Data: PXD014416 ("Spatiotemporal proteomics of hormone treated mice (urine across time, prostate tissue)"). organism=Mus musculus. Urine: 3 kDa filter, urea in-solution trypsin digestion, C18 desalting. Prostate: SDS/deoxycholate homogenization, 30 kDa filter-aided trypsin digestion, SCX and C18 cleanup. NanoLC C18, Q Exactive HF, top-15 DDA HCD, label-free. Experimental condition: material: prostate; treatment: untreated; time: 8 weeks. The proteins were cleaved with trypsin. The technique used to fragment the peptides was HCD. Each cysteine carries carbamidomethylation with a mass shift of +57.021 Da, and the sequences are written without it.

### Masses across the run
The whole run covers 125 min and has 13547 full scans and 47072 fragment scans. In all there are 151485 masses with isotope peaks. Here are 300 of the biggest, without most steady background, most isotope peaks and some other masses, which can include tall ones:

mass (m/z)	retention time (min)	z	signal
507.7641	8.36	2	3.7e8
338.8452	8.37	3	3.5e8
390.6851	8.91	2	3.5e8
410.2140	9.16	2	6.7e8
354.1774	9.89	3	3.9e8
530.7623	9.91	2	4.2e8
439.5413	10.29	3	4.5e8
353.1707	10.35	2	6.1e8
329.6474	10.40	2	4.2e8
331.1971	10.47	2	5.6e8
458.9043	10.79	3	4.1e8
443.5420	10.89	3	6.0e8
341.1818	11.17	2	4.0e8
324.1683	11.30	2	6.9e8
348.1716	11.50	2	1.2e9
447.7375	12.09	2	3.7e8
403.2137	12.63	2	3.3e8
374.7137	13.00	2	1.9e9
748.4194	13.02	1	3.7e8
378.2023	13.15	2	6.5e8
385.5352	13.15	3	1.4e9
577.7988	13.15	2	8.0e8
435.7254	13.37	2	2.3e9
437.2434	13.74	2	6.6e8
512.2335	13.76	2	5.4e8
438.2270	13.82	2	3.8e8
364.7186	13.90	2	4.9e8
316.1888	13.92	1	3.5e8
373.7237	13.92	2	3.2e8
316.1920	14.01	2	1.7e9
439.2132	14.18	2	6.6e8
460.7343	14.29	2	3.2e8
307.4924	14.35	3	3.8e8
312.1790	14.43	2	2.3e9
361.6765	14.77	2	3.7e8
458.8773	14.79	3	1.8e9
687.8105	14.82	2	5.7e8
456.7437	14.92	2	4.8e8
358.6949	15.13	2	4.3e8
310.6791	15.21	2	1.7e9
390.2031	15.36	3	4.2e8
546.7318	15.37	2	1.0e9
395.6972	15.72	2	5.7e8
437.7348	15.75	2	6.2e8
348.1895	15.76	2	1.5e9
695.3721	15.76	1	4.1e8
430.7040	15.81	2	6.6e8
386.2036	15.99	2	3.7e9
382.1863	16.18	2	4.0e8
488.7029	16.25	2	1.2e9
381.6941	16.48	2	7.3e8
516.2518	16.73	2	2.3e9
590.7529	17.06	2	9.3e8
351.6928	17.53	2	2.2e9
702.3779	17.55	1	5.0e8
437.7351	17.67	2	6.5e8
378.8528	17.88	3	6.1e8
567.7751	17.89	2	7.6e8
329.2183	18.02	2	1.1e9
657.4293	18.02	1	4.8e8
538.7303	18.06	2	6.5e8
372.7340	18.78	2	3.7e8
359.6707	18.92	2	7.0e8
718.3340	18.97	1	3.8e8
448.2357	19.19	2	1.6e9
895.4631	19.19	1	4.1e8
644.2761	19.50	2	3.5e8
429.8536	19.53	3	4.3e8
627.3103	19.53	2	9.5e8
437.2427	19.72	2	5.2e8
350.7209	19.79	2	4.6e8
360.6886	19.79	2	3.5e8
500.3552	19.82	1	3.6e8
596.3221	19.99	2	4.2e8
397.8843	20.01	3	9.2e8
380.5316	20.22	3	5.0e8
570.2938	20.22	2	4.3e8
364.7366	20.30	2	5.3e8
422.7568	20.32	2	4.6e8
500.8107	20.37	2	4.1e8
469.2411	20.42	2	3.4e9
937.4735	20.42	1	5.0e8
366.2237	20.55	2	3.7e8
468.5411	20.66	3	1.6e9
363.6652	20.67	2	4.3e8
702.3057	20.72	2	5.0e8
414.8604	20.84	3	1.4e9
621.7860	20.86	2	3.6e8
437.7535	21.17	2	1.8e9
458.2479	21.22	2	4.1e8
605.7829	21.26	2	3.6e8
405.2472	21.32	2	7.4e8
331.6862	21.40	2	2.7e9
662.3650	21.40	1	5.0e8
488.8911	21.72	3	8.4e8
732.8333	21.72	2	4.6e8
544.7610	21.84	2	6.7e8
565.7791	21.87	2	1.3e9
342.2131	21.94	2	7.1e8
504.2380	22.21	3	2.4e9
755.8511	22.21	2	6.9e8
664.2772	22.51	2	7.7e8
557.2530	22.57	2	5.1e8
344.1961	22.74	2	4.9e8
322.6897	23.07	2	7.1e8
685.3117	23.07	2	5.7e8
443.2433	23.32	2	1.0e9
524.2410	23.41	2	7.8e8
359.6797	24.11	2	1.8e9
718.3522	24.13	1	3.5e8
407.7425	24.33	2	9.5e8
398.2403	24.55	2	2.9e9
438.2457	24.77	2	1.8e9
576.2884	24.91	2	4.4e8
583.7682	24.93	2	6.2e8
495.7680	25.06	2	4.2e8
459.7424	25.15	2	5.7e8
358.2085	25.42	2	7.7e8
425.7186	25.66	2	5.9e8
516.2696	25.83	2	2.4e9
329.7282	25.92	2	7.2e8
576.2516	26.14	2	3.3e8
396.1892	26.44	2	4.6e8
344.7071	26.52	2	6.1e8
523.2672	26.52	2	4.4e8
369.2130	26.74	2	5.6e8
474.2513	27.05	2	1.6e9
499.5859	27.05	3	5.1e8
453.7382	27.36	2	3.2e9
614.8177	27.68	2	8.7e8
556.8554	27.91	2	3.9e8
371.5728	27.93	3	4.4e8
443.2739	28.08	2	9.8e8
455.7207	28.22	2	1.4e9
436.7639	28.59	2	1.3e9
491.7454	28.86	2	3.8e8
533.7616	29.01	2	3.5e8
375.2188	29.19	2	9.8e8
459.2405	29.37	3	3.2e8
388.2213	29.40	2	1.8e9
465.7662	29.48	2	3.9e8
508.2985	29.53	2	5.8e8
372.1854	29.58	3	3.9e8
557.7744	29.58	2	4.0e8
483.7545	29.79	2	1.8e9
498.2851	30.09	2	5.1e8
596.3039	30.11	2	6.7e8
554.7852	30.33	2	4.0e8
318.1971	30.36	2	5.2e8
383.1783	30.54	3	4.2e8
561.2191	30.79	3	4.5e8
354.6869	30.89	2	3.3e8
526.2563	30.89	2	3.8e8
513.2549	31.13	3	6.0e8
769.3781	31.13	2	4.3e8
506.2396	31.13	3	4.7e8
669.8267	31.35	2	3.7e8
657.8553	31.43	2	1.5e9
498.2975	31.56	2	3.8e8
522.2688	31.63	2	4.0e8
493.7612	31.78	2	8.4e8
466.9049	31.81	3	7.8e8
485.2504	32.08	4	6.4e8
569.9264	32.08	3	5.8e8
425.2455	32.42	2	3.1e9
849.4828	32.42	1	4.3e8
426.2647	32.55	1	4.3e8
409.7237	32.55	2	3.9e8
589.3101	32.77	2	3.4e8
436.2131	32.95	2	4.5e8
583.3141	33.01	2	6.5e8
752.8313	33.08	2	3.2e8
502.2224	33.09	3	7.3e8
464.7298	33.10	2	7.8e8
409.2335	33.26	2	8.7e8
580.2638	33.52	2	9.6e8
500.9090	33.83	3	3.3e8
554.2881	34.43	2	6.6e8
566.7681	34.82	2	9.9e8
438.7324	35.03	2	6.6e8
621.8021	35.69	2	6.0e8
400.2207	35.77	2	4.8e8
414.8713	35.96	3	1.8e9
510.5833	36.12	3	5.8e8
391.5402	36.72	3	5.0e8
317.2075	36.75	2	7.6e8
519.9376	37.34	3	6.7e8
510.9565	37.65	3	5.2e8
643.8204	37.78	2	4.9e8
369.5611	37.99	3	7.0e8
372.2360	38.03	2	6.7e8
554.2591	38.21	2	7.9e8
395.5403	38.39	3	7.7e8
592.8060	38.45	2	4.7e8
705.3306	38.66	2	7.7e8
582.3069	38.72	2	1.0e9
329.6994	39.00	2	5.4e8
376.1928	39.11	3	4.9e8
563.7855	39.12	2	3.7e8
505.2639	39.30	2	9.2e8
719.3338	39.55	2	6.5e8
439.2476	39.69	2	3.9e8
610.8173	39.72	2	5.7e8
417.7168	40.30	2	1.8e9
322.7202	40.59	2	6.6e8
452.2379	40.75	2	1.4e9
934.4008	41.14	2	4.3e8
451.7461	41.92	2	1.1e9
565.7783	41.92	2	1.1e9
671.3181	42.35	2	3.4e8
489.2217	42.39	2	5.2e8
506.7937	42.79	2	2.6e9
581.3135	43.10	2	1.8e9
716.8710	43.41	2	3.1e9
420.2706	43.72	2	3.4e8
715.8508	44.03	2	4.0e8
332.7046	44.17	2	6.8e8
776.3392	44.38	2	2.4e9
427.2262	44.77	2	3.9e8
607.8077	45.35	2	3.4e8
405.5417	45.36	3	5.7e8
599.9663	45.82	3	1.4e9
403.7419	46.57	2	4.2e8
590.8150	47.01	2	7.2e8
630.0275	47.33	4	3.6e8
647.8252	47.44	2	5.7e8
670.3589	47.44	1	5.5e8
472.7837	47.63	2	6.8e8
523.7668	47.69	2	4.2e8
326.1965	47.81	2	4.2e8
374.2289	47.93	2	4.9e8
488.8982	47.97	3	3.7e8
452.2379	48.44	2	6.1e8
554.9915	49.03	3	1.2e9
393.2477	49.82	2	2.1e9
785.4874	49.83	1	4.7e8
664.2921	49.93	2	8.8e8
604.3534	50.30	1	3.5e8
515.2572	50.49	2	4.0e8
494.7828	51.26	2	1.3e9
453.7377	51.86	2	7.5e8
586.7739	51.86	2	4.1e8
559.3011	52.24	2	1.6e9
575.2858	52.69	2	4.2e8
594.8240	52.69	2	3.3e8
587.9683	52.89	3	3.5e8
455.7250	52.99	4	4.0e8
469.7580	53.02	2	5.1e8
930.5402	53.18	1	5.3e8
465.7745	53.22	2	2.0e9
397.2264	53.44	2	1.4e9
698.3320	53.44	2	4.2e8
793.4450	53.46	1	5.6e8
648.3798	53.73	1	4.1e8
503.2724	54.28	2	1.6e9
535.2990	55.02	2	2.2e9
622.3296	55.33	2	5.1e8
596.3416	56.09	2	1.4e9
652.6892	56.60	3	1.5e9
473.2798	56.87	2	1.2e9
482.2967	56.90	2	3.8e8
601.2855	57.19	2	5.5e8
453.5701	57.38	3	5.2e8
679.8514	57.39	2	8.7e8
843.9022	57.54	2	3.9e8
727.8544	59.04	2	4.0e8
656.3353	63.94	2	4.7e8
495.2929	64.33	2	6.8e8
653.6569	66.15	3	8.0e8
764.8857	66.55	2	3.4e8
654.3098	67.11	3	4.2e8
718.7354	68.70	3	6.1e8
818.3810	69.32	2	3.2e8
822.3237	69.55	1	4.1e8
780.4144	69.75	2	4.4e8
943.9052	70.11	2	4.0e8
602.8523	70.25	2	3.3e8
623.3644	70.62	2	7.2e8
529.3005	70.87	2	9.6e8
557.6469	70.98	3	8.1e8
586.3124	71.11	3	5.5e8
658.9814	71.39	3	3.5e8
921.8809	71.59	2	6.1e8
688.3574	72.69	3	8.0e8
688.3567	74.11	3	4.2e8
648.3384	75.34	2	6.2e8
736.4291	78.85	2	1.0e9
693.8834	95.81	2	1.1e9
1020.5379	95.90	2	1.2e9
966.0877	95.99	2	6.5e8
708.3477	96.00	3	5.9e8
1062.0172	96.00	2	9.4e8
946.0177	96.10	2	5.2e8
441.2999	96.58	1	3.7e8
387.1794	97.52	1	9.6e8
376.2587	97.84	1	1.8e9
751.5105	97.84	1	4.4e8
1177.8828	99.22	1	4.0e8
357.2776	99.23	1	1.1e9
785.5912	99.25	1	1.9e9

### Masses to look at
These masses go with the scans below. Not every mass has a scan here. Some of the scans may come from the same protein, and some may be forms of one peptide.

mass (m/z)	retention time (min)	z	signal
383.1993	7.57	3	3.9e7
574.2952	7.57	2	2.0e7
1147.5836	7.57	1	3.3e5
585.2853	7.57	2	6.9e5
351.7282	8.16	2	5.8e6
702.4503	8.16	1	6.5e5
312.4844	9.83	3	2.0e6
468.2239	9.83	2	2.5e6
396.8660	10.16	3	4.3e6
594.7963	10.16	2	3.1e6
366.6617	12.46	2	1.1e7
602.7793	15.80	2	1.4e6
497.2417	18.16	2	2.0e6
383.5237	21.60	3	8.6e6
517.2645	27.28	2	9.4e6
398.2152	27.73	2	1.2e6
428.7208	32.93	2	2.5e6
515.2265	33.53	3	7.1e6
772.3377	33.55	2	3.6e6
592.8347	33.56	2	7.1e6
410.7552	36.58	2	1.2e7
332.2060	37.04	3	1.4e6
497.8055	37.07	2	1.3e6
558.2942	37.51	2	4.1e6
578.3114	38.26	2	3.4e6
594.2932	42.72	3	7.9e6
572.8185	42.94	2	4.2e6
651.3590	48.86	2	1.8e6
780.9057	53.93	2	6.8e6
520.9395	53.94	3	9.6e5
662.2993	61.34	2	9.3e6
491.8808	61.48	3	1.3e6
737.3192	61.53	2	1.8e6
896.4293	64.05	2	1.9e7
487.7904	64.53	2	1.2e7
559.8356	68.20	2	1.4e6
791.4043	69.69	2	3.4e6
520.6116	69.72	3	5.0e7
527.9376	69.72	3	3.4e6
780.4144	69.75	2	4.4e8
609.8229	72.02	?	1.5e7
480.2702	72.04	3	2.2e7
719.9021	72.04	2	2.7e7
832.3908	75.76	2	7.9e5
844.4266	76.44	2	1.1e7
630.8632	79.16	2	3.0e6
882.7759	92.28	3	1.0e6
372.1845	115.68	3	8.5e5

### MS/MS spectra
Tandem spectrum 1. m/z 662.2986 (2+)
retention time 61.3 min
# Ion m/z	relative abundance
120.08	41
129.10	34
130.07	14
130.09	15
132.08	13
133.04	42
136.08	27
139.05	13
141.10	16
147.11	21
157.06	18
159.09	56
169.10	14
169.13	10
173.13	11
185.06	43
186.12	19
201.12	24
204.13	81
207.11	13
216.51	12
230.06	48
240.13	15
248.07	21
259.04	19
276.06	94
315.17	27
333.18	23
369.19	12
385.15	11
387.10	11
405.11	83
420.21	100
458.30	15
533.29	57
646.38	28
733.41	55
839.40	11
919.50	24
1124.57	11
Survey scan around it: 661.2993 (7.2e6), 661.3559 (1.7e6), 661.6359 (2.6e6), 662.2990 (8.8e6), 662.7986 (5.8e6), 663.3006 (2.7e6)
Rank 1: CDEWSIISEGK (99%)
Annotated peaks: y1-H2O = 129.10; y1-NH3 = 130.09; a1 = 133.04; y1 = 147.11; imm(W) = 159.09; SI-CO internal = 173.13; y2-H2O = 186.12; SI internal = 201.12; y2 = 204.13; a2 = 248.07; b2 = 276.06; y3-H2O = 315.17; y3 = 333.18; b3-H2O = 387.10; b3 = 405.11; y4 = 420.21; y5 = 533.29; y6 = 646.38; y7 = 733.41; y8 = 919.50

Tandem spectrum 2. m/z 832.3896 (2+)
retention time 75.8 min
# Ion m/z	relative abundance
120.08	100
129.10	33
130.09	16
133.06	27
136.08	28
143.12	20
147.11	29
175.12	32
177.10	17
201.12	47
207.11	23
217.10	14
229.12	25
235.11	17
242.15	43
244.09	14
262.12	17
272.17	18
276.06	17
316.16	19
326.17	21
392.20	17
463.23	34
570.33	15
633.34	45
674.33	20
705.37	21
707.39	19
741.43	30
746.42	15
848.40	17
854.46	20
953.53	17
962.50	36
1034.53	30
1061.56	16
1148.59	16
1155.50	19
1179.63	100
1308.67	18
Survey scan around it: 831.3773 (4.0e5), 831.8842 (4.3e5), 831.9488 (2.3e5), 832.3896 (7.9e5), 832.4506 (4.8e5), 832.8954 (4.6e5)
Rank 1: DCSGPLSELTELNTK (90%)
Annotated peaks: y1-H2O = 129.10; y1-NH3 = 130.09; y1 = 147.11; b2 = 276.06; y6 = 705.37; y9 = 1034.53

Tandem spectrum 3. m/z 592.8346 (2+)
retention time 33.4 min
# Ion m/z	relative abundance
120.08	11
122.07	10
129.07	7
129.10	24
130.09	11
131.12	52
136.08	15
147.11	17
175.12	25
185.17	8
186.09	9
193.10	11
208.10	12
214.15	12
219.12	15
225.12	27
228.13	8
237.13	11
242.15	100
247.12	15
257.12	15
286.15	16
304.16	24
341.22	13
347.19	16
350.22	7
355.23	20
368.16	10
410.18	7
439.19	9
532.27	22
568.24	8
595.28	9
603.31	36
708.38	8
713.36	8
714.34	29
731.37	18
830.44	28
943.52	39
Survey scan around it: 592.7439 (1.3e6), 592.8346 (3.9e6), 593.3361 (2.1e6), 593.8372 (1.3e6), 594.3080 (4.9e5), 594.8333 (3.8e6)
Rank 1: LQLVQAGQAEK (99%)
Annotated peaks: AG internal = 129.07; y1-H2O = 129.10; y1-NH3 = 130.09; y1 = 147.11; GQ internal = 186.09; a2 = 214.15; b2-NH3 = 225.12; VQ internal = 228.13; b2 = 242.15; QAG internal = 257.12; QLV internal = 341.22; y3 = 347.19; b3 = 355.23; y5 = 532.27; y6 = 603.31; y7-H2O = 713.36; y7-NH3 = 714.34; y7 = 731.37; y8 = 830.44; y9 = 943.52

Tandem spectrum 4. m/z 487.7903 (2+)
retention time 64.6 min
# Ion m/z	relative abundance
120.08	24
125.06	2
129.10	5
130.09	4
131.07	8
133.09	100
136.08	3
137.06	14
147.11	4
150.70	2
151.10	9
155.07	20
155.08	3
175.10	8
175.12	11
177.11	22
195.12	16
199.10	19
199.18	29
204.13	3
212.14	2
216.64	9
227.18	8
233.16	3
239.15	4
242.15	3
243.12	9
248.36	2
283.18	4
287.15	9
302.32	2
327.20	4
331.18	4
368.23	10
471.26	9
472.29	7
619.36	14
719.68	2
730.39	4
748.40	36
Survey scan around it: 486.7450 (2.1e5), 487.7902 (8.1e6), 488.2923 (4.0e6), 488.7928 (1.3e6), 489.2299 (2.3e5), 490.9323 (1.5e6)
Rank 1: LIEFSPLR (65%)
Annotated peaks: imm(F) = 120.08; y1 = 175.12; a2 = 199.18; b2 = 227.18; y3-NH3 = 368.23; y4 = 472.29; y5 = 619.36; y6-H2O = 730.39; y6 = 748.40

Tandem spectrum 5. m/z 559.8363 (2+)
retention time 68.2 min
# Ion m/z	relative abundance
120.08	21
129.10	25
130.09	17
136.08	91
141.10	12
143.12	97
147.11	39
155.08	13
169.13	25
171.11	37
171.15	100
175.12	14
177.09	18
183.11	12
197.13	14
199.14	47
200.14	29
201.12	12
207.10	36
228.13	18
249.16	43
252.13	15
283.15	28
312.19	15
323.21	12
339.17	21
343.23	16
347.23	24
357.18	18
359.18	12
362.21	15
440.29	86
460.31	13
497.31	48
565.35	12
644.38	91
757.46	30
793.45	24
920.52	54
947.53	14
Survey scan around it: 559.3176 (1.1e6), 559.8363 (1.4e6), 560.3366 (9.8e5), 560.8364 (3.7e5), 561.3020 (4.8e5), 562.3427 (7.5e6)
Rank 1: VVYIFGPPVK (99%)
Annotated peaks: imm(F) = 120.08; y1-H2O = 129.10; y1-NH3 = 130.09; imm(Y) = 136.08; y1 = 147.11; GP internal = 155.08; PV-CO internal = 169.13; a2 = 171.15; PV internal = 197.13; b2 = 199.14; y5^2 = 249.16; GPP internal = 252.13; y3 = 343.23; b3 = 362.21; y4 = 440.29; y5 = 497.31; y6 = 644.38; y7 = 757.46; y8 = 920.52

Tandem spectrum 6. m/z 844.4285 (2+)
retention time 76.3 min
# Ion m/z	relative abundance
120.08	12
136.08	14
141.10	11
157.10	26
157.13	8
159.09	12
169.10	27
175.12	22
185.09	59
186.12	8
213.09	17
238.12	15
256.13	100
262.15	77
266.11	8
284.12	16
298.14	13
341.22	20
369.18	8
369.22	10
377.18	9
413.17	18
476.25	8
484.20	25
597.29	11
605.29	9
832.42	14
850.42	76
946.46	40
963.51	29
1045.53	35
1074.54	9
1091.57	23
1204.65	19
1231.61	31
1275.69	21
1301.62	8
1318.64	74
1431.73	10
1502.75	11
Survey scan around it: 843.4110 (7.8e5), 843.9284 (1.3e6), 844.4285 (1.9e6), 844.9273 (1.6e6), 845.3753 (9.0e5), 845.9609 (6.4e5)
Rank 1: DPAEALQLPMGYVQR (99%)
Annotated peaks: imm(Y) = 136.08; PA-CO internal = 141.10; PA internal = 169.10; y1 = 175.12; a2 = 185.09; b2 = 213.09; a3 = 256.13; b3-H2O = 266.11; b3 = 284.12; PAE internal = 298.14; PAEA internal = 369.18; b4 = 413.17; b5 = 484.20; b6 = 597.29; y7 = 850.42; y8 = 963.51; y9-NH3 = 1074.54; y9 = 1091.57; y10 = 1204.65; y11 = 1275.69
Probable second peptide in the scan: SPAISWVNNLEVDSR [z=2] - y2 = 262.15; y3 = 377.18; y4 = 476.25; y5 = 605.29; y7 = 832.42; y8 = 946.46; y9 = 1045.53; y10 = 1231.61; y11 = 1318.64; y12 = 1431.73; y13 = 1502.75

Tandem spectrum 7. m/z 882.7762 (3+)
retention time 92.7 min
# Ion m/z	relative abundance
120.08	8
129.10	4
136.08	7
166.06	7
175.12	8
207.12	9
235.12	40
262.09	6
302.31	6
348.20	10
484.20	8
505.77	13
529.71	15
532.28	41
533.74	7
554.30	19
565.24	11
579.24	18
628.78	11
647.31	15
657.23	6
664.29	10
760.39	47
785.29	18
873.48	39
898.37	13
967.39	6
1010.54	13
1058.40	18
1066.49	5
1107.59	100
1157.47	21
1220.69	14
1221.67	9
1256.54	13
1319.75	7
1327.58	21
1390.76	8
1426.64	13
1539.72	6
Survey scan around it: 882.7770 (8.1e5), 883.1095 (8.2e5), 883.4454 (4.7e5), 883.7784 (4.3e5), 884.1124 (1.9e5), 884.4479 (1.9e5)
Rank 1: TCEEHQLCVVAVLPHILDTGAAGR (99%)
Annotated peaks: y1 = 175.12; PH-CO internal = 207.12; PH internal = 235.12; b2 = 262.09; LPH internal = 348.20; y10^2 = 505.77; b8^2 = 529.71; y6 = 532.28; y11^2 = 554.30; b9^2 = 579.24; b10^2 = 628.78; y7 = 647.31; b5 = 657.23; b11^2 = 664.29; y8 = 760.39; b6 = 785.29; y9 = 873.48; b7 = 898.37; y10 = 1010.54; b8 = 1058.40; y11 = 1107.59; b9 = 1157.47; y12 = 1220.69; b10 = 1256.54; y13 = 1319.75; b11 = 1327.58; y14 = 1390.76; b12 = 1426.64; b13 = 1539.72

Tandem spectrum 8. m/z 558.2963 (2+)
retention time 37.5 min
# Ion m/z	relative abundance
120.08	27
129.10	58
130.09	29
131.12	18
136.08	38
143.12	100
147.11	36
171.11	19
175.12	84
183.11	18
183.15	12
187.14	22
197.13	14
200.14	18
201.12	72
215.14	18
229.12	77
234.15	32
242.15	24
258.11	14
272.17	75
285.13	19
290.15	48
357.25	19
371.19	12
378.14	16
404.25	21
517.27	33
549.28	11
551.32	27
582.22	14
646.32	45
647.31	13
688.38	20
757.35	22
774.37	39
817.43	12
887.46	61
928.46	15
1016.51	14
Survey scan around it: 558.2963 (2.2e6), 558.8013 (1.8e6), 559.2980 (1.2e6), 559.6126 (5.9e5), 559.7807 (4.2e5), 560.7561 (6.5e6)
Rank 1: GIQEHFGLSK (99%)
Annotated peaks: imm(F) = 120.08; y1-H2O = 129.10; y1-NH3 = 130.09; a2 = 143.12; y1 = 147.11; b2 = 171.11; y2 = 234.15; IQE internal = 371.19; y4 = 404.25; y5 = 551.32; y6 = 688.38; y7 = 817.43; y8-NH3 = 928.46
Probable second peptide in the scan: VELQELNDR [z=2] - y1 = 175.12; b2 = 229.12; y2 = 290.15; y4 = 517.27; y5 = 646.32; y6 = 774.37; y7 = 887.46; y8 = 1016.51

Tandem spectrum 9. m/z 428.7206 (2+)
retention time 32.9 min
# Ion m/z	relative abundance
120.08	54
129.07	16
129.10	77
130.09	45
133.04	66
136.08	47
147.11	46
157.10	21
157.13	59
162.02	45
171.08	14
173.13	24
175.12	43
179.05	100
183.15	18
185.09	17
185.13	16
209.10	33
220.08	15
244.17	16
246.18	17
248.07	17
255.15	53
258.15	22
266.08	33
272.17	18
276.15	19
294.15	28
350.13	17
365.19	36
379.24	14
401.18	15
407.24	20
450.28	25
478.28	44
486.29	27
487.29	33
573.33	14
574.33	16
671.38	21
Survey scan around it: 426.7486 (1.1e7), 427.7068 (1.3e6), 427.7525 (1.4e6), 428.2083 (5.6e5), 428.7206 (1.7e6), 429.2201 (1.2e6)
Rank 1: LGVHALSC (98%)
Annotated peaks: imm(C(cam)) = 133.04; y1 = 179.05; y2-H2O = 248.07; y2 = 266.08; a4 = 379.24; b4 = 407.24; a5 = 450.28; b5 = 478.28

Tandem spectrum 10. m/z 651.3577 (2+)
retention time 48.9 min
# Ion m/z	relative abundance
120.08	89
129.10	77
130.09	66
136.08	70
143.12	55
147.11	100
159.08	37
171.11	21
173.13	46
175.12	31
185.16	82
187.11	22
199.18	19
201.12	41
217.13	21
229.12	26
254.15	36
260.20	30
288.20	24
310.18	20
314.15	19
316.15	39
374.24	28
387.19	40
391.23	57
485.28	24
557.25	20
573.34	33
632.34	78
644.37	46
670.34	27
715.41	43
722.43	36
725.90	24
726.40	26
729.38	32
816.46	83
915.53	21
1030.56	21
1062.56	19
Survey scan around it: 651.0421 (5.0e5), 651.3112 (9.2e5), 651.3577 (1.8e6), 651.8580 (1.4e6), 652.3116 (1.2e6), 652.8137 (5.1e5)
Rank 1: ASIDVTAAAQNIK (99%)
Annotated peaks: y1-H2O = 129.10; y1-NH3 = 130.09; y1 = 147.11; b2 = 159.08; b3-H2O = 254.15; y2 = 260.20; AQN internal = 314.15; SID internal = 316.15; y3 = 374.24; b4 = 387.19; y4-NH3 = 485.28; y5 = 573.34; y6 = 644.37; y7 = 715.41; b8 = 729.38; y8 = 816.46; y9 = 915.53; y10 = 1030.56

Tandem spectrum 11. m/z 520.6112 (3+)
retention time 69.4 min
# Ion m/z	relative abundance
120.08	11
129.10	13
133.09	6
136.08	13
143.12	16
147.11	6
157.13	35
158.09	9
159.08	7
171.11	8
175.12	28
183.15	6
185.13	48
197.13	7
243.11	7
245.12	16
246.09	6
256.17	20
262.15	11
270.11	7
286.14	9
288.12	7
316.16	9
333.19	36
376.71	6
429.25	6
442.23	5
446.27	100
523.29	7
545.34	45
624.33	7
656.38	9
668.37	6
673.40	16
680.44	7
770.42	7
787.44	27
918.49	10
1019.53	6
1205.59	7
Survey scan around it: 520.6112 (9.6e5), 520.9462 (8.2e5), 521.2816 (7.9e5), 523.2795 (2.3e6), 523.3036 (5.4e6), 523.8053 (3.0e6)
Rank 1: LAAVDATMNQVLASR (99%)
Annotated peaks: AV-CO internal = 143.12; a2 = 157.13; y1-NH3 = 158.09; AS internal = 159.08; AV internal = 171.11; y1 = 175.12; b2 = 185.13; NQ internal = 243.11; y2-NH3 = 245.12; MN internal = 246.09; b3 = 256.17; y2 = 262.15; DAT-H2O internal = 270.11; AVD internal = 286.14; DAT internal = 288.12; y3-NH3 = 316.16; y3 = 333.19; y4-NH3 = 429.25; y4 = 446.27; b6-H2O = 523.29; y5 = 545.34; b7-H2O = 624.33; y6-NH3 = 656.38; y6 = 673.40; y7-NH3 = 770.42; y7 = 787.44; y8 = 918.49; y9 = 1019.53; y11 = 1205.59

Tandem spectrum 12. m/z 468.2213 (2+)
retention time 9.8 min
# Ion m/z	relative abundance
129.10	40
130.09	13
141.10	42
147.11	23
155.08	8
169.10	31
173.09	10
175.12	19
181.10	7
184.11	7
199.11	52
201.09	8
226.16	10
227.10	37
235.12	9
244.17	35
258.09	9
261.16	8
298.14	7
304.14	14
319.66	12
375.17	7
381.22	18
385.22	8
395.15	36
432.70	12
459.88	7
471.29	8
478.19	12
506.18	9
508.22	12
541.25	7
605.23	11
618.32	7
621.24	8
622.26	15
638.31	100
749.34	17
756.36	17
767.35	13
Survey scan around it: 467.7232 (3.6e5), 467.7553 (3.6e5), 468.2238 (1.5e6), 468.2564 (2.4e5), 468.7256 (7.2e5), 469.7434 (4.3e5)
Rank 1: APEPCHPK (90%)
Annotated peaks: y1-H2O = 129.10; y1-NH3 = 130.09; a2 = 141.10; y1 = 147.11; b2 = 169.10; PE-CO internal = 199.11; y2-H2O = 226.16; PE internal = 227.10; HP internal = 235.12; y2 = 244.17; PC internal = 258.09; b3 = 298.14; y5^2 = 319.66; y6-H2O^2 = 375.17; y3 = 381.22; PCH internal = 395.15; y7^2 = 432.70; y4 = 541.25; PEPCH internal = 621.24; y5 = 638.31; y6-H2O = 749.34; y6 = 767.35

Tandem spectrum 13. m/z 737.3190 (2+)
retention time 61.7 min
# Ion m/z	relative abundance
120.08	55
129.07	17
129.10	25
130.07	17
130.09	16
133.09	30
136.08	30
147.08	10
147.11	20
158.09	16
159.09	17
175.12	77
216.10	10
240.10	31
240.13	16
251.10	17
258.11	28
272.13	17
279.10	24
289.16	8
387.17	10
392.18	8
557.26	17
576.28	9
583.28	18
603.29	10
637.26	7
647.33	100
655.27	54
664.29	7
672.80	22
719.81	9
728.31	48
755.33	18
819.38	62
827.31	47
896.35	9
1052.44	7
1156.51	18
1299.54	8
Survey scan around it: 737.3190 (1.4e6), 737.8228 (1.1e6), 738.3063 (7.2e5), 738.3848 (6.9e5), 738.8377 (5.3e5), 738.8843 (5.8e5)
Rank 1: EQFLDGDAWTNR plus a sodium ion in place of a proton (+21.982 Da), site not determined (90%)
Annotated peaks: imm(F) = 120.08; y1-NH3 = 158.09; imm(W) = 159.09; y1 = 175.12; TN internal = 216.10; b2-H2O = 240.10; b2 = 258.11; y2-NH3 = 272.13; y2 = 289.16; b3-H2O = 387.17; y4 = 576.28; b5-H2O = 637.26; y5 = 647.33; b5 = 655.27; y11-NH3^2 = 664.29; y11^2 = 672.80; p-H2O^2 = 728.31; y7 = 819.38; b7 = 827.31; y9-NH3 = 1052.44; b11 = 1299.54

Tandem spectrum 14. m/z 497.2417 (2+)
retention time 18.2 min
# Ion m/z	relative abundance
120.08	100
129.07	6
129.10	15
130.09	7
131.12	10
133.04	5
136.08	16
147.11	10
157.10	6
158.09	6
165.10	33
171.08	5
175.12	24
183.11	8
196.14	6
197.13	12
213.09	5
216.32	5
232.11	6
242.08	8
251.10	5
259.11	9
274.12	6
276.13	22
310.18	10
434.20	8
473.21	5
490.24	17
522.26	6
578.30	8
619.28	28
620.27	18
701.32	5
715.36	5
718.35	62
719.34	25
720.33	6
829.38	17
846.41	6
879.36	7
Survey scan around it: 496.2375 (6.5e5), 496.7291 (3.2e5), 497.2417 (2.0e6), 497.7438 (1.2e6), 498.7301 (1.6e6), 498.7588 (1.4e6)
Rank 1: FQVENSNR (99%)
Annotated peaks: imm(F) = 120.08; y1-NH3 = 158.09; y1 = 175.12; b2-NH3 = 259.11; b2 = 276.13; y4-NH3 = 473.21; y4 = 490.24; y5 = 619.28; y6-NH3 = 701.32; y6 = 718.35; y7-NH3 = 829.38; y7 = 846.41

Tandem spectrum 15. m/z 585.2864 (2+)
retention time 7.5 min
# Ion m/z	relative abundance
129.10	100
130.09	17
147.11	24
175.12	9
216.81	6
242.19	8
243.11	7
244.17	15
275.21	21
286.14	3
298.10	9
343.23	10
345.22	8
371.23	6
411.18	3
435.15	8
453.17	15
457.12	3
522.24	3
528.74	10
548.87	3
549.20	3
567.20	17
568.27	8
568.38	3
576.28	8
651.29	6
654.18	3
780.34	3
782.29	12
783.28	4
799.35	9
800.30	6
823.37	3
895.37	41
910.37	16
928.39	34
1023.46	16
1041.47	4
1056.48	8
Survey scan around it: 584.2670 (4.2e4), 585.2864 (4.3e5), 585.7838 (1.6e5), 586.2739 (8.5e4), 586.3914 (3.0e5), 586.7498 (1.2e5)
Rank 1: LKEEEEDKK + a sodium ion in place of a proton (+21.982 Da) (site open) (90%)
Annotated peaks: y1-H2O = 129.10; y1-NH3 = 130.09; y1 = 147.11; b2 = 242.19; y2 = 275.21; a3 = 343.23; b3 = 371.23; y8^2 = 528.74; p-H2O^2 = 576.28; b5 = 651.29; b6 = 780.34; y6 = 799.35; b7 = 895.37; y7-H2O = 910.37; y7 = 928.39; b8 = 1023.46; y8 = 1056.48

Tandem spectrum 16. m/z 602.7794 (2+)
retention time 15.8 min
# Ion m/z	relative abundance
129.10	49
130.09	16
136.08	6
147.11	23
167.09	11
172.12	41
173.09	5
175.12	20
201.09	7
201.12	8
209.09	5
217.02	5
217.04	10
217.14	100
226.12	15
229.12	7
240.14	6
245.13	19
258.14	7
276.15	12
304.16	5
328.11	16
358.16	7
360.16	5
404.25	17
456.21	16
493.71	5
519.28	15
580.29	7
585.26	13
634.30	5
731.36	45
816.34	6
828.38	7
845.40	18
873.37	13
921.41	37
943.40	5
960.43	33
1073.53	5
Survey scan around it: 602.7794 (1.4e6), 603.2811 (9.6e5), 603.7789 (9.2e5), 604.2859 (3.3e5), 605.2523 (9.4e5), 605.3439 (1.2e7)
Rank 1: MLDNPDDKEK (99%)
Annotated peaks: y1-H2O = 129.10; y1-NH3 = 130.09; y1 = 147.11; LD-CO internal = 201.12; a2 = 217.14; LD internal = 229.12; b2 = 245.13; y2-H2O = 258.14; y2 = 276.15; PDD internal = 328.11; b3 = 360.16; y3 = 404.25; PDDK internal = 456.21; y4 = 519.28; y5 = 634.30; y6 = 731.36; y7-NH3 = 828.38; y7 = 845.40; y8-NH3 = 943.40; y8 = 960.43

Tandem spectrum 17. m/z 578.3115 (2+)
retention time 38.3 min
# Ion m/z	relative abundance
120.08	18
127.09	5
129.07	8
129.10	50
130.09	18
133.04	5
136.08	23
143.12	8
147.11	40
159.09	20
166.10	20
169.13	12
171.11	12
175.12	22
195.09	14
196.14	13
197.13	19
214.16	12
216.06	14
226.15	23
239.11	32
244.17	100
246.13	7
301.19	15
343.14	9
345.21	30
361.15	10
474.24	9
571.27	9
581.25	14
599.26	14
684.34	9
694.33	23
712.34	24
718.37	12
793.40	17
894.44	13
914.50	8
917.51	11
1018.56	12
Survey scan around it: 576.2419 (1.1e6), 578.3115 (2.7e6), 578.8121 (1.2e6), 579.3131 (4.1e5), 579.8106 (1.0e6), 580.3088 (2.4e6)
Rank 1: HTSSWLVTPK (99%)
Annotated peaks: y1-H2O = 129.10; y1-NH3 = 130.09; y1 = 147.11; imm(W) = 159.09; y2-H2O = 226.15; b2 = 239.11; y2 = 244.17; SSW-H2O internal = 343.14; y3 = 345.21; SSW internal = 361.15; SSWL internal = 474.24; a5 = 571.27; b5-H2O = 581.25; b5 = 599.26; a6 = 684.34; b6-H2O = 694.33; b6 = 712.34; b7-H2O = 793.40; b8-H2O = 894.44; y8 = 917.51; y9 = 1018.56

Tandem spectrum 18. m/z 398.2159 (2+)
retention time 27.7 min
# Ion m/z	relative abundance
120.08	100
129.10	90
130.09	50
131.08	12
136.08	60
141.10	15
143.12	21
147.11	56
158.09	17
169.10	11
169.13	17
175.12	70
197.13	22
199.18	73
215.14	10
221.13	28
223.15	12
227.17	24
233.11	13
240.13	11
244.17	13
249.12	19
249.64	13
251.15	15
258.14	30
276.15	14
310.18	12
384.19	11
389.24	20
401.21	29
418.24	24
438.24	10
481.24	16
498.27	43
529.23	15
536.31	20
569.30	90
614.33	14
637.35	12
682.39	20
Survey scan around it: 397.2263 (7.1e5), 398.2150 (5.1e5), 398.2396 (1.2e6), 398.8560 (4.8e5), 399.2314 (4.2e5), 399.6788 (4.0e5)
Rank 1: GTTFLEK (90%)
Annotated peaks: imm(F) = 120.08; y1-H2O = 129.10; y1-NH3 = 130.09; a2 = 131.08; y1 = 147.11; y2-H2O = 258.14; y2 = 276.15; y5-H2O^2 = 310.18; y3 = 389.24; y4 = 536.31; y5 = 637.35
Probable second peptide in the scan: IIAPPER [z=2] - y1 = 175.12; b2 = 227.17; y3 = 401.21; y4 = 498.27; y5 = 569.30; y6 = 682.39

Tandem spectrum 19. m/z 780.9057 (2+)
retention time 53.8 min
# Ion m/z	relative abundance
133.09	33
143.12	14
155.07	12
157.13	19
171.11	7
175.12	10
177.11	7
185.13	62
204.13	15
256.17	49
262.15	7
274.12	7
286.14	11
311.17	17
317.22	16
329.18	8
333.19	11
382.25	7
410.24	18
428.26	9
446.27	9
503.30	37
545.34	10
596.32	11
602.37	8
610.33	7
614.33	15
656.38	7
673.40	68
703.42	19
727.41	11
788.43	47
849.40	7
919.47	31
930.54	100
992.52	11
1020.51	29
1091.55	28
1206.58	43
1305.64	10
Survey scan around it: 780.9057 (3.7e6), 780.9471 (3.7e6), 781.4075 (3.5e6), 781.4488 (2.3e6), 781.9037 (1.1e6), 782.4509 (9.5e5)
Against scan 11, the neutral mass is about 0.99 Da heavier. The peaks in common include that scan's b2, b3, y1, y2, y3, y4, y5 and y6. Shifted by that mass: that scan's y7 to 788.43, y8 to 919.47, y9 to 1020.51, y11 to 1206.58.
Rank 1: LAAVDATMN(deam)QVLASR (98%)
Annotated peaks: AV-CO internal = 143.12; a2 = 157.13; AV internal = 171.11; y1 = 175.12; b2 = 185.13; b3 = 256.17; y2 = 262.15; AVD internal = 286.14; y3 = 333.19; y4-H2O = 428.26; y4 = 446.27; y5 = 545.34; y6 = 673.40; y7 = 788.43; y8 = 919.47; y9 = 1020.51; y10 = 1091.55; y11 = 1206.58; y12 = 1305.64

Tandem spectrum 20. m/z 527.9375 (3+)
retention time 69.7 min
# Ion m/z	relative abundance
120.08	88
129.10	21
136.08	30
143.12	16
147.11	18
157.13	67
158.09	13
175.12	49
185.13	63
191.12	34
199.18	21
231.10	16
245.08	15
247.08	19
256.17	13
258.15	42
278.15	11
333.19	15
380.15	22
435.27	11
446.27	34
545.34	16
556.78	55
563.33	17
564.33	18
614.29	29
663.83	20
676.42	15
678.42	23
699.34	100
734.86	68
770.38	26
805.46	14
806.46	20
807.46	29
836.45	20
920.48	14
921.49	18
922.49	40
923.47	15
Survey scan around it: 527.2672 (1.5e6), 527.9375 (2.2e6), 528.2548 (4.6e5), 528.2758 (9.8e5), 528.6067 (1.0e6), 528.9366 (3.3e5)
Compared with scan 11, this peptide measures about 21.98 Da heavier. Recurring here: that scan's b2, b3, y1, y3, y4 and y5.
Rank 1: LAAVDATMNQVLASR with a sodium ion in place of a proton (+21.982 Da); the site is not settled (90%)
Annotated peaks: a2 = 157.13; y1-NH3 = 158.09; y1 = 175.12; b2 = 185.13; b3 = 256.17; y3 = 333.19; y4 = 446.27; y5 = 545.34; y11^2 = 614.29; y12^2 = 663.83; y13^2 = 699.34; y14^2 = 734.86

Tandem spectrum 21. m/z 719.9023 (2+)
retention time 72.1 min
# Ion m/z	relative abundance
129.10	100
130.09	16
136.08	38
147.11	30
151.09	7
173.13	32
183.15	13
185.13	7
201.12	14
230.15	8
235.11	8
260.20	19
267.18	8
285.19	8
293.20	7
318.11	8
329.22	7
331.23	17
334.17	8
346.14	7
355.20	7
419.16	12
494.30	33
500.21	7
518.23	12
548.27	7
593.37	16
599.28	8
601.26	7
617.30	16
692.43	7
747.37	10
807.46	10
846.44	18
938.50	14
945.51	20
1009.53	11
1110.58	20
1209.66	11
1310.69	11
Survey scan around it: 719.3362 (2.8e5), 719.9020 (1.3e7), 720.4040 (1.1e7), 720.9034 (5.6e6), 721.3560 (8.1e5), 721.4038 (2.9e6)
Rank 1: KTVTAMDVVYALK (99%)
Annotated peaks: y1-H2O = 129.10; y1-NH3 = 130.09; imm(Y) = 136.08; y1 = 147.11; TV-CO internal = 173.13; AL internal = 185.13; TV internal = 201.12; b2 = 230.15; YA internal = 235.11; y2 = 260.20; AMD internal = 318.11; b3 = 329.22; y3 = 331.23; VYA internal = 334.17; MDV internal = 346.14; TAMD internal = 419.16; y4 = 494.30; y5 = 593.37; y6 = 692.43; b7 = 747.37; y7 = 807.46; b8 = 846.44; y8 = 938.50; b9 = 945.51; y9 = 1009.53; y10 = 1110.58; y11 = 1209.66; y12 = 1310.69

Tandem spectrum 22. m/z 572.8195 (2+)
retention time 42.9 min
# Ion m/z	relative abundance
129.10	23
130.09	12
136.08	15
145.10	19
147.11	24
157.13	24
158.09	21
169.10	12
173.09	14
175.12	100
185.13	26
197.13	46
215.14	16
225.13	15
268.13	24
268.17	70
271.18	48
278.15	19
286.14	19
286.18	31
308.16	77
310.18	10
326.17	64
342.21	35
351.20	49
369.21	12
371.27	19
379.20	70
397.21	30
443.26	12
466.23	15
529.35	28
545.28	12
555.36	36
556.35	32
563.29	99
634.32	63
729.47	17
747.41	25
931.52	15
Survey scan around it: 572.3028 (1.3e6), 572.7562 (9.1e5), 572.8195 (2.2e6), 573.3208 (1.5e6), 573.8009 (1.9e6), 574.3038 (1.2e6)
Rank 1: VNSDGTLVALR (90%)
Annotated peaks: y1-NH3 = 158.09; y1 = 175.12; y2-NH3 = 271.18; y3-NH3 = 342.21; y7 = 729.47; y9 = 931.52

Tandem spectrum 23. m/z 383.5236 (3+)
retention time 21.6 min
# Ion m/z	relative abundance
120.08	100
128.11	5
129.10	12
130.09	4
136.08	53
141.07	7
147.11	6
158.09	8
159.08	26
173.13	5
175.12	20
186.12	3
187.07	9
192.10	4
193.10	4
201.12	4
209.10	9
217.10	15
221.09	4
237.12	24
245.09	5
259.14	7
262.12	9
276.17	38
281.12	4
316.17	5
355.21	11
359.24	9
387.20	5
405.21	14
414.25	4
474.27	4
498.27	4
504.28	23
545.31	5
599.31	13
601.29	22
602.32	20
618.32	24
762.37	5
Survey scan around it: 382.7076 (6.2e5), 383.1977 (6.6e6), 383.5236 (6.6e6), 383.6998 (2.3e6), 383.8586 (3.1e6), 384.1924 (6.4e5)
Rank 1: DAVTYTE(me)HAK (75%)
Annotated peaks: y1-H2O = 129.10; y1-NH3 = 130.09; imm(Y) = 136.08; y1 = 147.11; a2 = 159.08; b2 = 187.07; y2-NH3 = 201.12; y3 = 355.21; y4 = 498.27; y5 = 599.31; y6 = 762.37

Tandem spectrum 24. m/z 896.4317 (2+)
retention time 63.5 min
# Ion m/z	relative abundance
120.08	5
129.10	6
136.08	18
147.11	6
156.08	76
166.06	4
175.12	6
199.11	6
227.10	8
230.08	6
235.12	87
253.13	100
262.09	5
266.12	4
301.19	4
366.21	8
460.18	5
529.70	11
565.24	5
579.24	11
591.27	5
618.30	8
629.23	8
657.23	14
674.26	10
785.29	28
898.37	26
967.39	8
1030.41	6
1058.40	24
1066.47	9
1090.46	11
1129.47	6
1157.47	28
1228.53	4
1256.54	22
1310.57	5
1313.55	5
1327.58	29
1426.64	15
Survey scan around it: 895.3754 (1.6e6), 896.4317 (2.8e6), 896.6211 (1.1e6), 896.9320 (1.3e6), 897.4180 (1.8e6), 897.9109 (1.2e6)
Compared with scan 7, the neutral mass is about 854.46 Da lighter. Shared peaks include that scan's b7, b8, b8^2, b9, b9^2, b10, b11 and b12. Shifted by that mass: scan 7's y11 to 253.13 (y2 here).
Rank 1: TCEEHQLCVVAVLPH (99%)
Annotated peaks: y1 = 156.08; y2-H2O = 235.12; y2 = 253.13; b2 = 262.09; HQ internal = 266.12; y3 = 366.21; b8^2 = 529.70; b9^2 = 579.24; a5 = 629.23; b5 = 657.23; b6 = 785.29; b7 = 898.37; a8 = 1030.41; b8 = 1058.40; a9 = 1129.47; b9 = 1157.47; b10 = 1256.54; b11 = 1327.58; b12 = 1426.64

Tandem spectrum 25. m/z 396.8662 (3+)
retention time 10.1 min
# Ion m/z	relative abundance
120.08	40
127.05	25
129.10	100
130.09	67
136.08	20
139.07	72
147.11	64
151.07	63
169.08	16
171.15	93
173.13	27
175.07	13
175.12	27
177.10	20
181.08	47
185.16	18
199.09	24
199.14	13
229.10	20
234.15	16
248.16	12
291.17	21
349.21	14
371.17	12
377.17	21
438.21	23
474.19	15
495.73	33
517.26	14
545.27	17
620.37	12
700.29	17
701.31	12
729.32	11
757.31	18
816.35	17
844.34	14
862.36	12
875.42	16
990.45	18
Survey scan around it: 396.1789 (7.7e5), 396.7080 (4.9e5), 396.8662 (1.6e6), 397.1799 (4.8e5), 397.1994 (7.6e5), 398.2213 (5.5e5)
Rank 1: VVDSDRPEGSK (99%)
Annotated peaks: y1-H2O = 129.10; y1-NH3 = 130.09; y1 = 147.11; a2 = 171.15; b2 = 199.14; y2 = 234.15; y3 = 291.17; y8^2 = 438.21; DSDR internal = 474.19; y9^2 = 495.73; y5 = 517.26; y10^2 = 545.27; y8 = 875.42; y9 = 990.45

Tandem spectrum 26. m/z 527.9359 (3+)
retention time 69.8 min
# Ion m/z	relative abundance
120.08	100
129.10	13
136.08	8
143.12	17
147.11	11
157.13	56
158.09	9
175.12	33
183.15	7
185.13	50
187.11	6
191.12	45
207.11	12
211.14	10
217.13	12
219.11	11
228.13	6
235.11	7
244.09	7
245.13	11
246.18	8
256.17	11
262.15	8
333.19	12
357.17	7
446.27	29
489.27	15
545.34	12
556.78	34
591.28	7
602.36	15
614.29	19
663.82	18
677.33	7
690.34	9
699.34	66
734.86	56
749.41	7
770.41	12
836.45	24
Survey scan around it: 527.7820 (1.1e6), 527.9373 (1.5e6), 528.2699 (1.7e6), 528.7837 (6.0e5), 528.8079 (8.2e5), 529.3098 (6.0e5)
Same precursor as scan 20 and at about the same time. Recurring here: that scan's y1, y3, y4, y5, y11^2, y12^2, y13^2 and y14^2.
Rank 1: LAAVDATMNQVLASR with a sodium ion in place of a proton (+21.982 Da) (unlocalised) (90%)
Annotated peaks: a2 = 157.13; y1-NH3 = 158.09; y1 = 175.12; b2 = 185.13; QV internal = 228.13; y2-NH3 = 245.13; b3 = 256.17; y2 = 262.15; y3 = 333.19; y4 = 446.27; y5 = 545.34; y11^2 = 614.29; y12^2 = 663.82; y13-H2O^2 = 690.34; y13^2 = 699.34; y14^2 = 734.86; y7-NH3 = 770.41

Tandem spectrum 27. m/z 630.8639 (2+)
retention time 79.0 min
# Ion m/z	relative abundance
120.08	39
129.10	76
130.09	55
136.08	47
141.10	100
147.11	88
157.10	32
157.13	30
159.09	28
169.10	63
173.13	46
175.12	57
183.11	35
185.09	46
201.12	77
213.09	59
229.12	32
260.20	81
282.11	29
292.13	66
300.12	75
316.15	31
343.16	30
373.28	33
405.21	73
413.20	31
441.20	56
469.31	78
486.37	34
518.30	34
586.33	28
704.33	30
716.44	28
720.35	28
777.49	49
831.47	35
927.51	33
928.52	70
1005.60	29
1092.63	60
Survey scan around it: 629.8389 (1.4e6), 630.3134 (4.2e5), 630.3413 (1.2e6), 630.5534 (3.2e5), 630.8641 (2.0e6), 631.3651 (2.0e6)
Rank 1: APSDLYQIILK (99%)
Annotated peaks: y1-H2O = 129.10; y1-NH3 = 130.09; imm(Y) = 136.08; a2 = 141.10; y1 = 147.11; b2 = 169.10; y2 = 260.20; PSD-H2O internal = 282.11; PSD internal = 300.12; SDL internal = 316.15; y3 = 373.28; LYQ internal = 405.21; PSDL internal = 413.20; y4 = 486.37; LYQI internal = 518.30; y6 = 777.49; y8 = 1005.60; y9 = 1092.63

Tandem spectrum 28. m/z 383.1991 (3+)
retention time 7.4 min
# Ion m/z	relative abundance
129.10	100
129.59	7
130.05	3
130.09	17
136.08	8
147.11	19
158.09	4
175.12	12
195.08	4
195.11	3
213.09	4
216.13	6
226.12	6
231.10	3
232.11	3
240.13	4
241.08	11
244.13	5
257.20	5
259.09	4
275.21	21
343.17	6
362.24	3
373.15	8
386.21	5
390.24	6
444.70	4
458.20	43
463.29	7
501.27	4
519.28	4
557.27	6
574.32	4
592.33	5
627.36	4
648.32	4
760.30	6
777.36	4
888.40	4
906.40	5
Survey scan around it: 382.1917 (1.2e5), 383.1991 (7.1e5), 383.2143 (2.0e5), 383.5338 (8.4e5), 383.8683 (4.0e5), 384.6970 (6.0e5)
Relative to scan 15, the neutral mass is about 21.98 Da lighter. The peaks in common include that scan's y1 and y2. Moved by the same mass: that scan's y6 to 777.36, y7 to 906.40.
Rank 1: LKEEEEDKK (99%)
Annotated peaks: y1-H2O = 129.10; y2-NH3^2 = 129.59; y1-NH3 = 130.09; y1 = 147.11; y2-H2O = 257.20; y2 = 275.21; y3 = 390.24; y7-H2O^2 = 444.70; y4-H2O = 501.27; y4 = 519.28; y5 = 648.32; y6 = 777.36; y7-H2O = 888.40; y7 = 906.40

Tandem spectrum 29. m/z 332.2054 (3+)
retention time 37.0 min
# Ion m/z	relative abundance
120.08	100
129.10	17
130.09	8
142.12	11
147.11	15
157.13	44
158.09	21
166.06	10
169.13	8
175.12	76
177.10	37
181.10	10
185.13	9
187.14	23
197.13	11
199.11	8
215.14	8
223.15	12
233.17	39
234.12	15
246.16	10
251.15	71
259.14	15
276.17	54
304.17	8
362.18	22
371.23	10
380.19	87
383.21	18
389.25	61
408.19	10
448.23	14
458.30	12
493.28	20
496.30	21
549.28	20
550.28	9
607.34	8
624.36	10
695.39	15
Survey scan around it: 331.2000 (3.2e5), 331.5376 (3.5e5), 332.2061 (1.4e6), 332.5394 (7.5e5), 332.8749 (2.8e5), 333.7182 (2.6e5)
Rank 1: LHELIITR (99%)
Annotated peaks: y1-NH3 = 158.09; y1 = 175.12; IT-CO internal = 187.14; IT-H2O internal = 197.13; IT internal = 215.14; a2 = 223.15; b2 = 251.15; y2-NH3 = 259.14; y2 = 276.17; b3-H2O = 362.18; b3 = 380.19; y3 = 389.25; b4 = 493.28

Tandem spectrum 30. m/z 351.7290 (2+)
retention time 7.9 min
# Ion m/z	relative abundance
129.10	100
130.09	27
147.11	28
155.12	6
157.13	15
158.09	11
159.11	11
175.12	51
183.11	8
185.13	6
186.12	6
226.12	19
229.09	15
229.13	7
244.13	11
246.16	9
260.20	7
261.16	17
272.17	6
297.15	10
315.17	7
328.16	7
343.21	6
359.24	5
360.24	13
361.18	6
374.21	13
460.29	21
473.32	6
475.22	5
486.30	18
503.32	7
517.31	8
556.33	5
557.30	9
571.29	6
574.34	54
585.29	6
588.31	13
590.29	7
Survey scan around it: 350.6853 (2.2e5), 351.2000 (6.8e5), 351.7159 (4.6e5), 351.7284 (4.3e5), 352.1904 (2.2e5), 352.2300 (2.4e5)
Rank 1: KAATALK (90%)
Annotated peaks: y1-H2O = 129.10; y1-NH3 = 130.09; y1 = 147.11; b2-NH3 = 183.11; y2 = 260.20; p-NH3^2 = 343.21; y5 = 503.32

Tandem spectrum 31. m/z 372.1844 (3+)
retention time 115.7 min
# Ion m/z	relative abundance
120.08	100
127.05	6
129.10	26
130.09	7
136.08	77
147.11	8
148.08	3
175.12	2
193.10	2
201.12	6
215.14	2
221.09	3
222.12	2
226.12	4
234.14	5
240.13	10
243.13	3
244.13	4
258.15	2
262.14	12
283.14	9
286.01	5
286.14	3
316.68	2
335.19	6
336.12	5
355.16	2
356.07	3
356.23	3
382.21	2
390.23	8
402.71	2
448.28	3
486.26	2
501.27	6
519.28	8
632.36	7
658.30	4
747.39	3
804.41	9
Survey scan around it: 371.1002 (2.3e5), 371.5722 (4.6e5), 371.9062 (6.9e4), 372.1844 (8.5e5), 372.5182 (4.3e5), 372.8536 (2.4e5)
Rank 1: FYGDLEKDK (99%)
Annotated peaks: imm(F) = 120.08; y1-H2O = 129.10; y1-NH3 = 130.09; imm(Y) = 136.08; y1 = 147.11; YG-CO internal = 193.10; LE-CO internal = 215.14; YG internal = 221.09; EK-H2O internal = 240.13; LE internal = 243.13; y2-H2O = 244.13; EK internal = 258.15; y2 = 262.14; a2 = 283.14; GDL internal = 286.14; y5^2 = 316.68; YGD internal = 336.12; y3 = 390.23; y7^2 = 402.71; DLEK internal = 486.26; y4-H2O = 501.27; y4 = 519.28; y5 = 632.36; y6 = 747.39; y7 = 804.41

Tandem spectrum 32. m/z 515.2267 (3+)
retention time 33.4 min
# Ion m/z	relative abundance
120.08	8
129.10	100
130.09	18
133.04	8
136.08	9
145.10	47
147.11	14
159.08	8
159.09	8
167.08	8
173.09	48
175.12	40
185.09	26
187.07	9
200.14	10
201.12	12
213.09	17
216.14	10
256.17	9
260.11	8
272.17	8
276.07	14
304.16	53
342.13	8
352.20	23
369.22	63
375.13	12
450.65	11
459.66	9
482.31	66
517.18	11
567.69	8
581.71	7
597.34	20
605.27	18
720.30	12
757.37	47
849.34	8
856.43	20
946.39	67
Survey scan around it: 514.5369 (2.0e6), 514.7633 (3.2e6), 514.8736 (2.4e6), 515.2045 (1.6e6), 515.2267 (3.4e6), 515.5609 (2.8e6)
Rank 1: DPDAAKPEDWDER (99%)
Annotated peaks: imm(W) = 159.09; y1 = 175.12; a2 = 185.09; b2 = 213.09; y2 = 304.16; PED internal = 342.13; y4 = 605.27; y5 = 720.30; y6 = 849.34; y7 = 946.39
Probable second peptide in the scan: TAVCDIPPR [z=2] - b2 = 173.09; y3 = 369.22; y4 = 482.31; y5 = 597.34; y6 = 757.37; y7 = 856.43

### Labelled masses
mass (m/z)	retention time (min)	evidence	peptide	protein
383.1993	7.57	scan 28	LKEEEEDKK	Calr
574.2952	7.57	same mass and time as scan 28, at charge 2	LKEEEEDKK	Calr
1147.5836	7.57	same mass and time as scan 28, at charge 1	LKEEEEDKK	Calr
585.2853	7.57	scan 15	LKEEEEDKK with a sodium ion in place of a proton (+21.982 Da); the site is not settled	Calr
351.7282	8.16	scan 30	KAATALK	Pdia6
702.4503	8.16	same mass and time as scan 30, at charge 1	KAATALK	Pdia6
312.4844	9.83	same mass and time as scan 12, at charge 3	APEPCHPK	Sprr1a (or a close relative)
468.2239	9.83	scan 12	APEPCHPK	Sprr1a (or a close relative)
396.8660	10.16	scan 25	VVDSDRPEGSK	Cdh13
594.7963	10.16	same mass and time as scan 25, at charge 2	VVDSDRPEGSK	Cdh13
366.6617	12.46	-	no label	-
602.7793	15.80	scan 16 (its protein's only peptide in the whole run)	MLDNPDDKEK	Fam240b (rests on one peptide)
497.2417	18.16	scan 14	FQVENSNR	Mug1
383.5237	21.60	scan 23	DAVTYTE(me)HAK (uncertain)	H4c1, if the peptide is right
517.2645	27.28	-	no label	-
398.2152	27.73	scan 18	GTTFLEK	Tor1aip1
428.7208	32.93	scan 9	LGVHALSC	Ldha
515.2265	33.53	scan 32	DPDAAKPEDWDER	Calr
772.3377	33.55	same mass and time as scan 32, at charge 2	DPDAAKPEDWDER	Calr
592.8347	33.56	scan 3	LQLVQAGQAEK	Farsa
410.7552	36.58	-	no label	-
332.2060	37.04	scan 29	LHELIITR	Capn1
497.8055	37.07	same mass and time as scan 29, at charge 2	LHELIITR	Capn1
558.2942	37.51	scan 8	GIQEHFGLSK	Galk2
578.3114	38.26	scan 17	HTSSWLVTPK	Mug1 (or a close relative)
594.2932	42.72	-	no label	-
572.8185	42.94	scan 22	VNSDGTLVALR	Cdh13
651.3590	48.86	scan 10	ASIDVTAAAQNIK	Itga6
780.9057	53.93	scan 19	LAAVDATMN(deam)QVLASR	a variant or close relative of Pdia6
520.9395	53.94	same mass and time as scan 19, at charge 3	LAAVDATMN(deam)QVLASR	a variant or close relative of Pdia6
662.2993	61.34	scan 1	CDEWSIISEGK	Tf
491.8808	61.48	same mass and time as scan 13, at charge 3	EQFLDGDAWTNR with a sodium ion in place of a proton (+21.982 Da); the site is not settled	Calr
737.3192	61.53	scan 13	EQFLDGDAWTNR + a sodium ion in place of a proton (+21.982 Da) (site open)	Calr
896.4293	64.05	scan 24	TCEEHQLCVVAVLPH	Pdia6
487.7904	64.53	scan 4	LIEFSPLR (uncertain)	Galk2, if the peptide is right
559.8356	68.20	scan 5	VVYIFGPPVK	Gmps
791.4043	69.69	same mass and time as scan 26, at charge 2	LAAVDATMNQVLASR with a sodium ion in place of a proton (+21.982 Da); the site is not settled	a variant or close relative of Pdia6
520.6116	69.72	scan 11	LAAVDATMNQVLASR	a variant or close relative of Pdia6
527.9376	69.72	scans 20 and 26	LAAVDATMNQVLASR, carrying a sodium ion in place of a proton (+21.982 Da) at an undetermined site	a variant or close relative of Pdia6
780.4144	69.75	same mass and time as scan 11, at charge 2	LAAVDATMNQVLASR	a variant or close relative of Pdia6
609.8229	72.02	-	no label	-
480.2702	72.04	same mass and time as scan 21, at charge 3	KTVTAMDVVYALK	H4c1
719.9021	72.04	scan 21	KTVTAMDVVYALK	H4c1
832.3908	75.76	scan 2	DCSGPLSELTELNTK	Bnip1
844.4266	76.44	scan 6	DPAEALQLPMGYVQR	Farsa
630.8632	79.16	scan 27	APSDLYQIILK	Capn1
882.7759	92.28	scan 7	TCEEHQLCVVAVLPHILDTGAAGR	Pdia6
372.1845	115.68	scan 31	FYGDLEKDK	Calr

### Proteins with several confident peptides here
- Scans 3 and 6: 2 peptides of Phenylalanine--tRNA ligase alpha subunit (Farsa, Q8C0C7). These scans cover residues 140-150 and 281-295 of its 508 residues.
- Scans 7, 11, 19, 20, 24, 26 and 30: 4 peptides of Protein disulfide-isomerase A6 (Pdia6, Q922R8) or of its close relatives.
- Scans 13, 15, 28, 31 and 32: 4 peptides of Calreticulin (Calr, P14211). These scans cover residues 25-36, 56-64, 210-222 and 367-375 of its 416 residues.
- Scans 14 and 17: 2 peptides of Murinoglobulin-1 (Mug1, P28665). These scans cover residues 856-865 and 1292-1299 of its 1476 residues. 1 of the peptides could also come from a close relative.
- Scans 22 and 25: 2 peptides of Cadherin-13 (Cdh13, Q9WTR5). These scans cover residues 75-85 and 162-172 of its 714 residues.
- Scans 27 and 29: 2 peptides of Calpain-1 catalytic subunit (Capn1, O35350). These scans cover residues 230-240 and 654-661 of its 713 residues.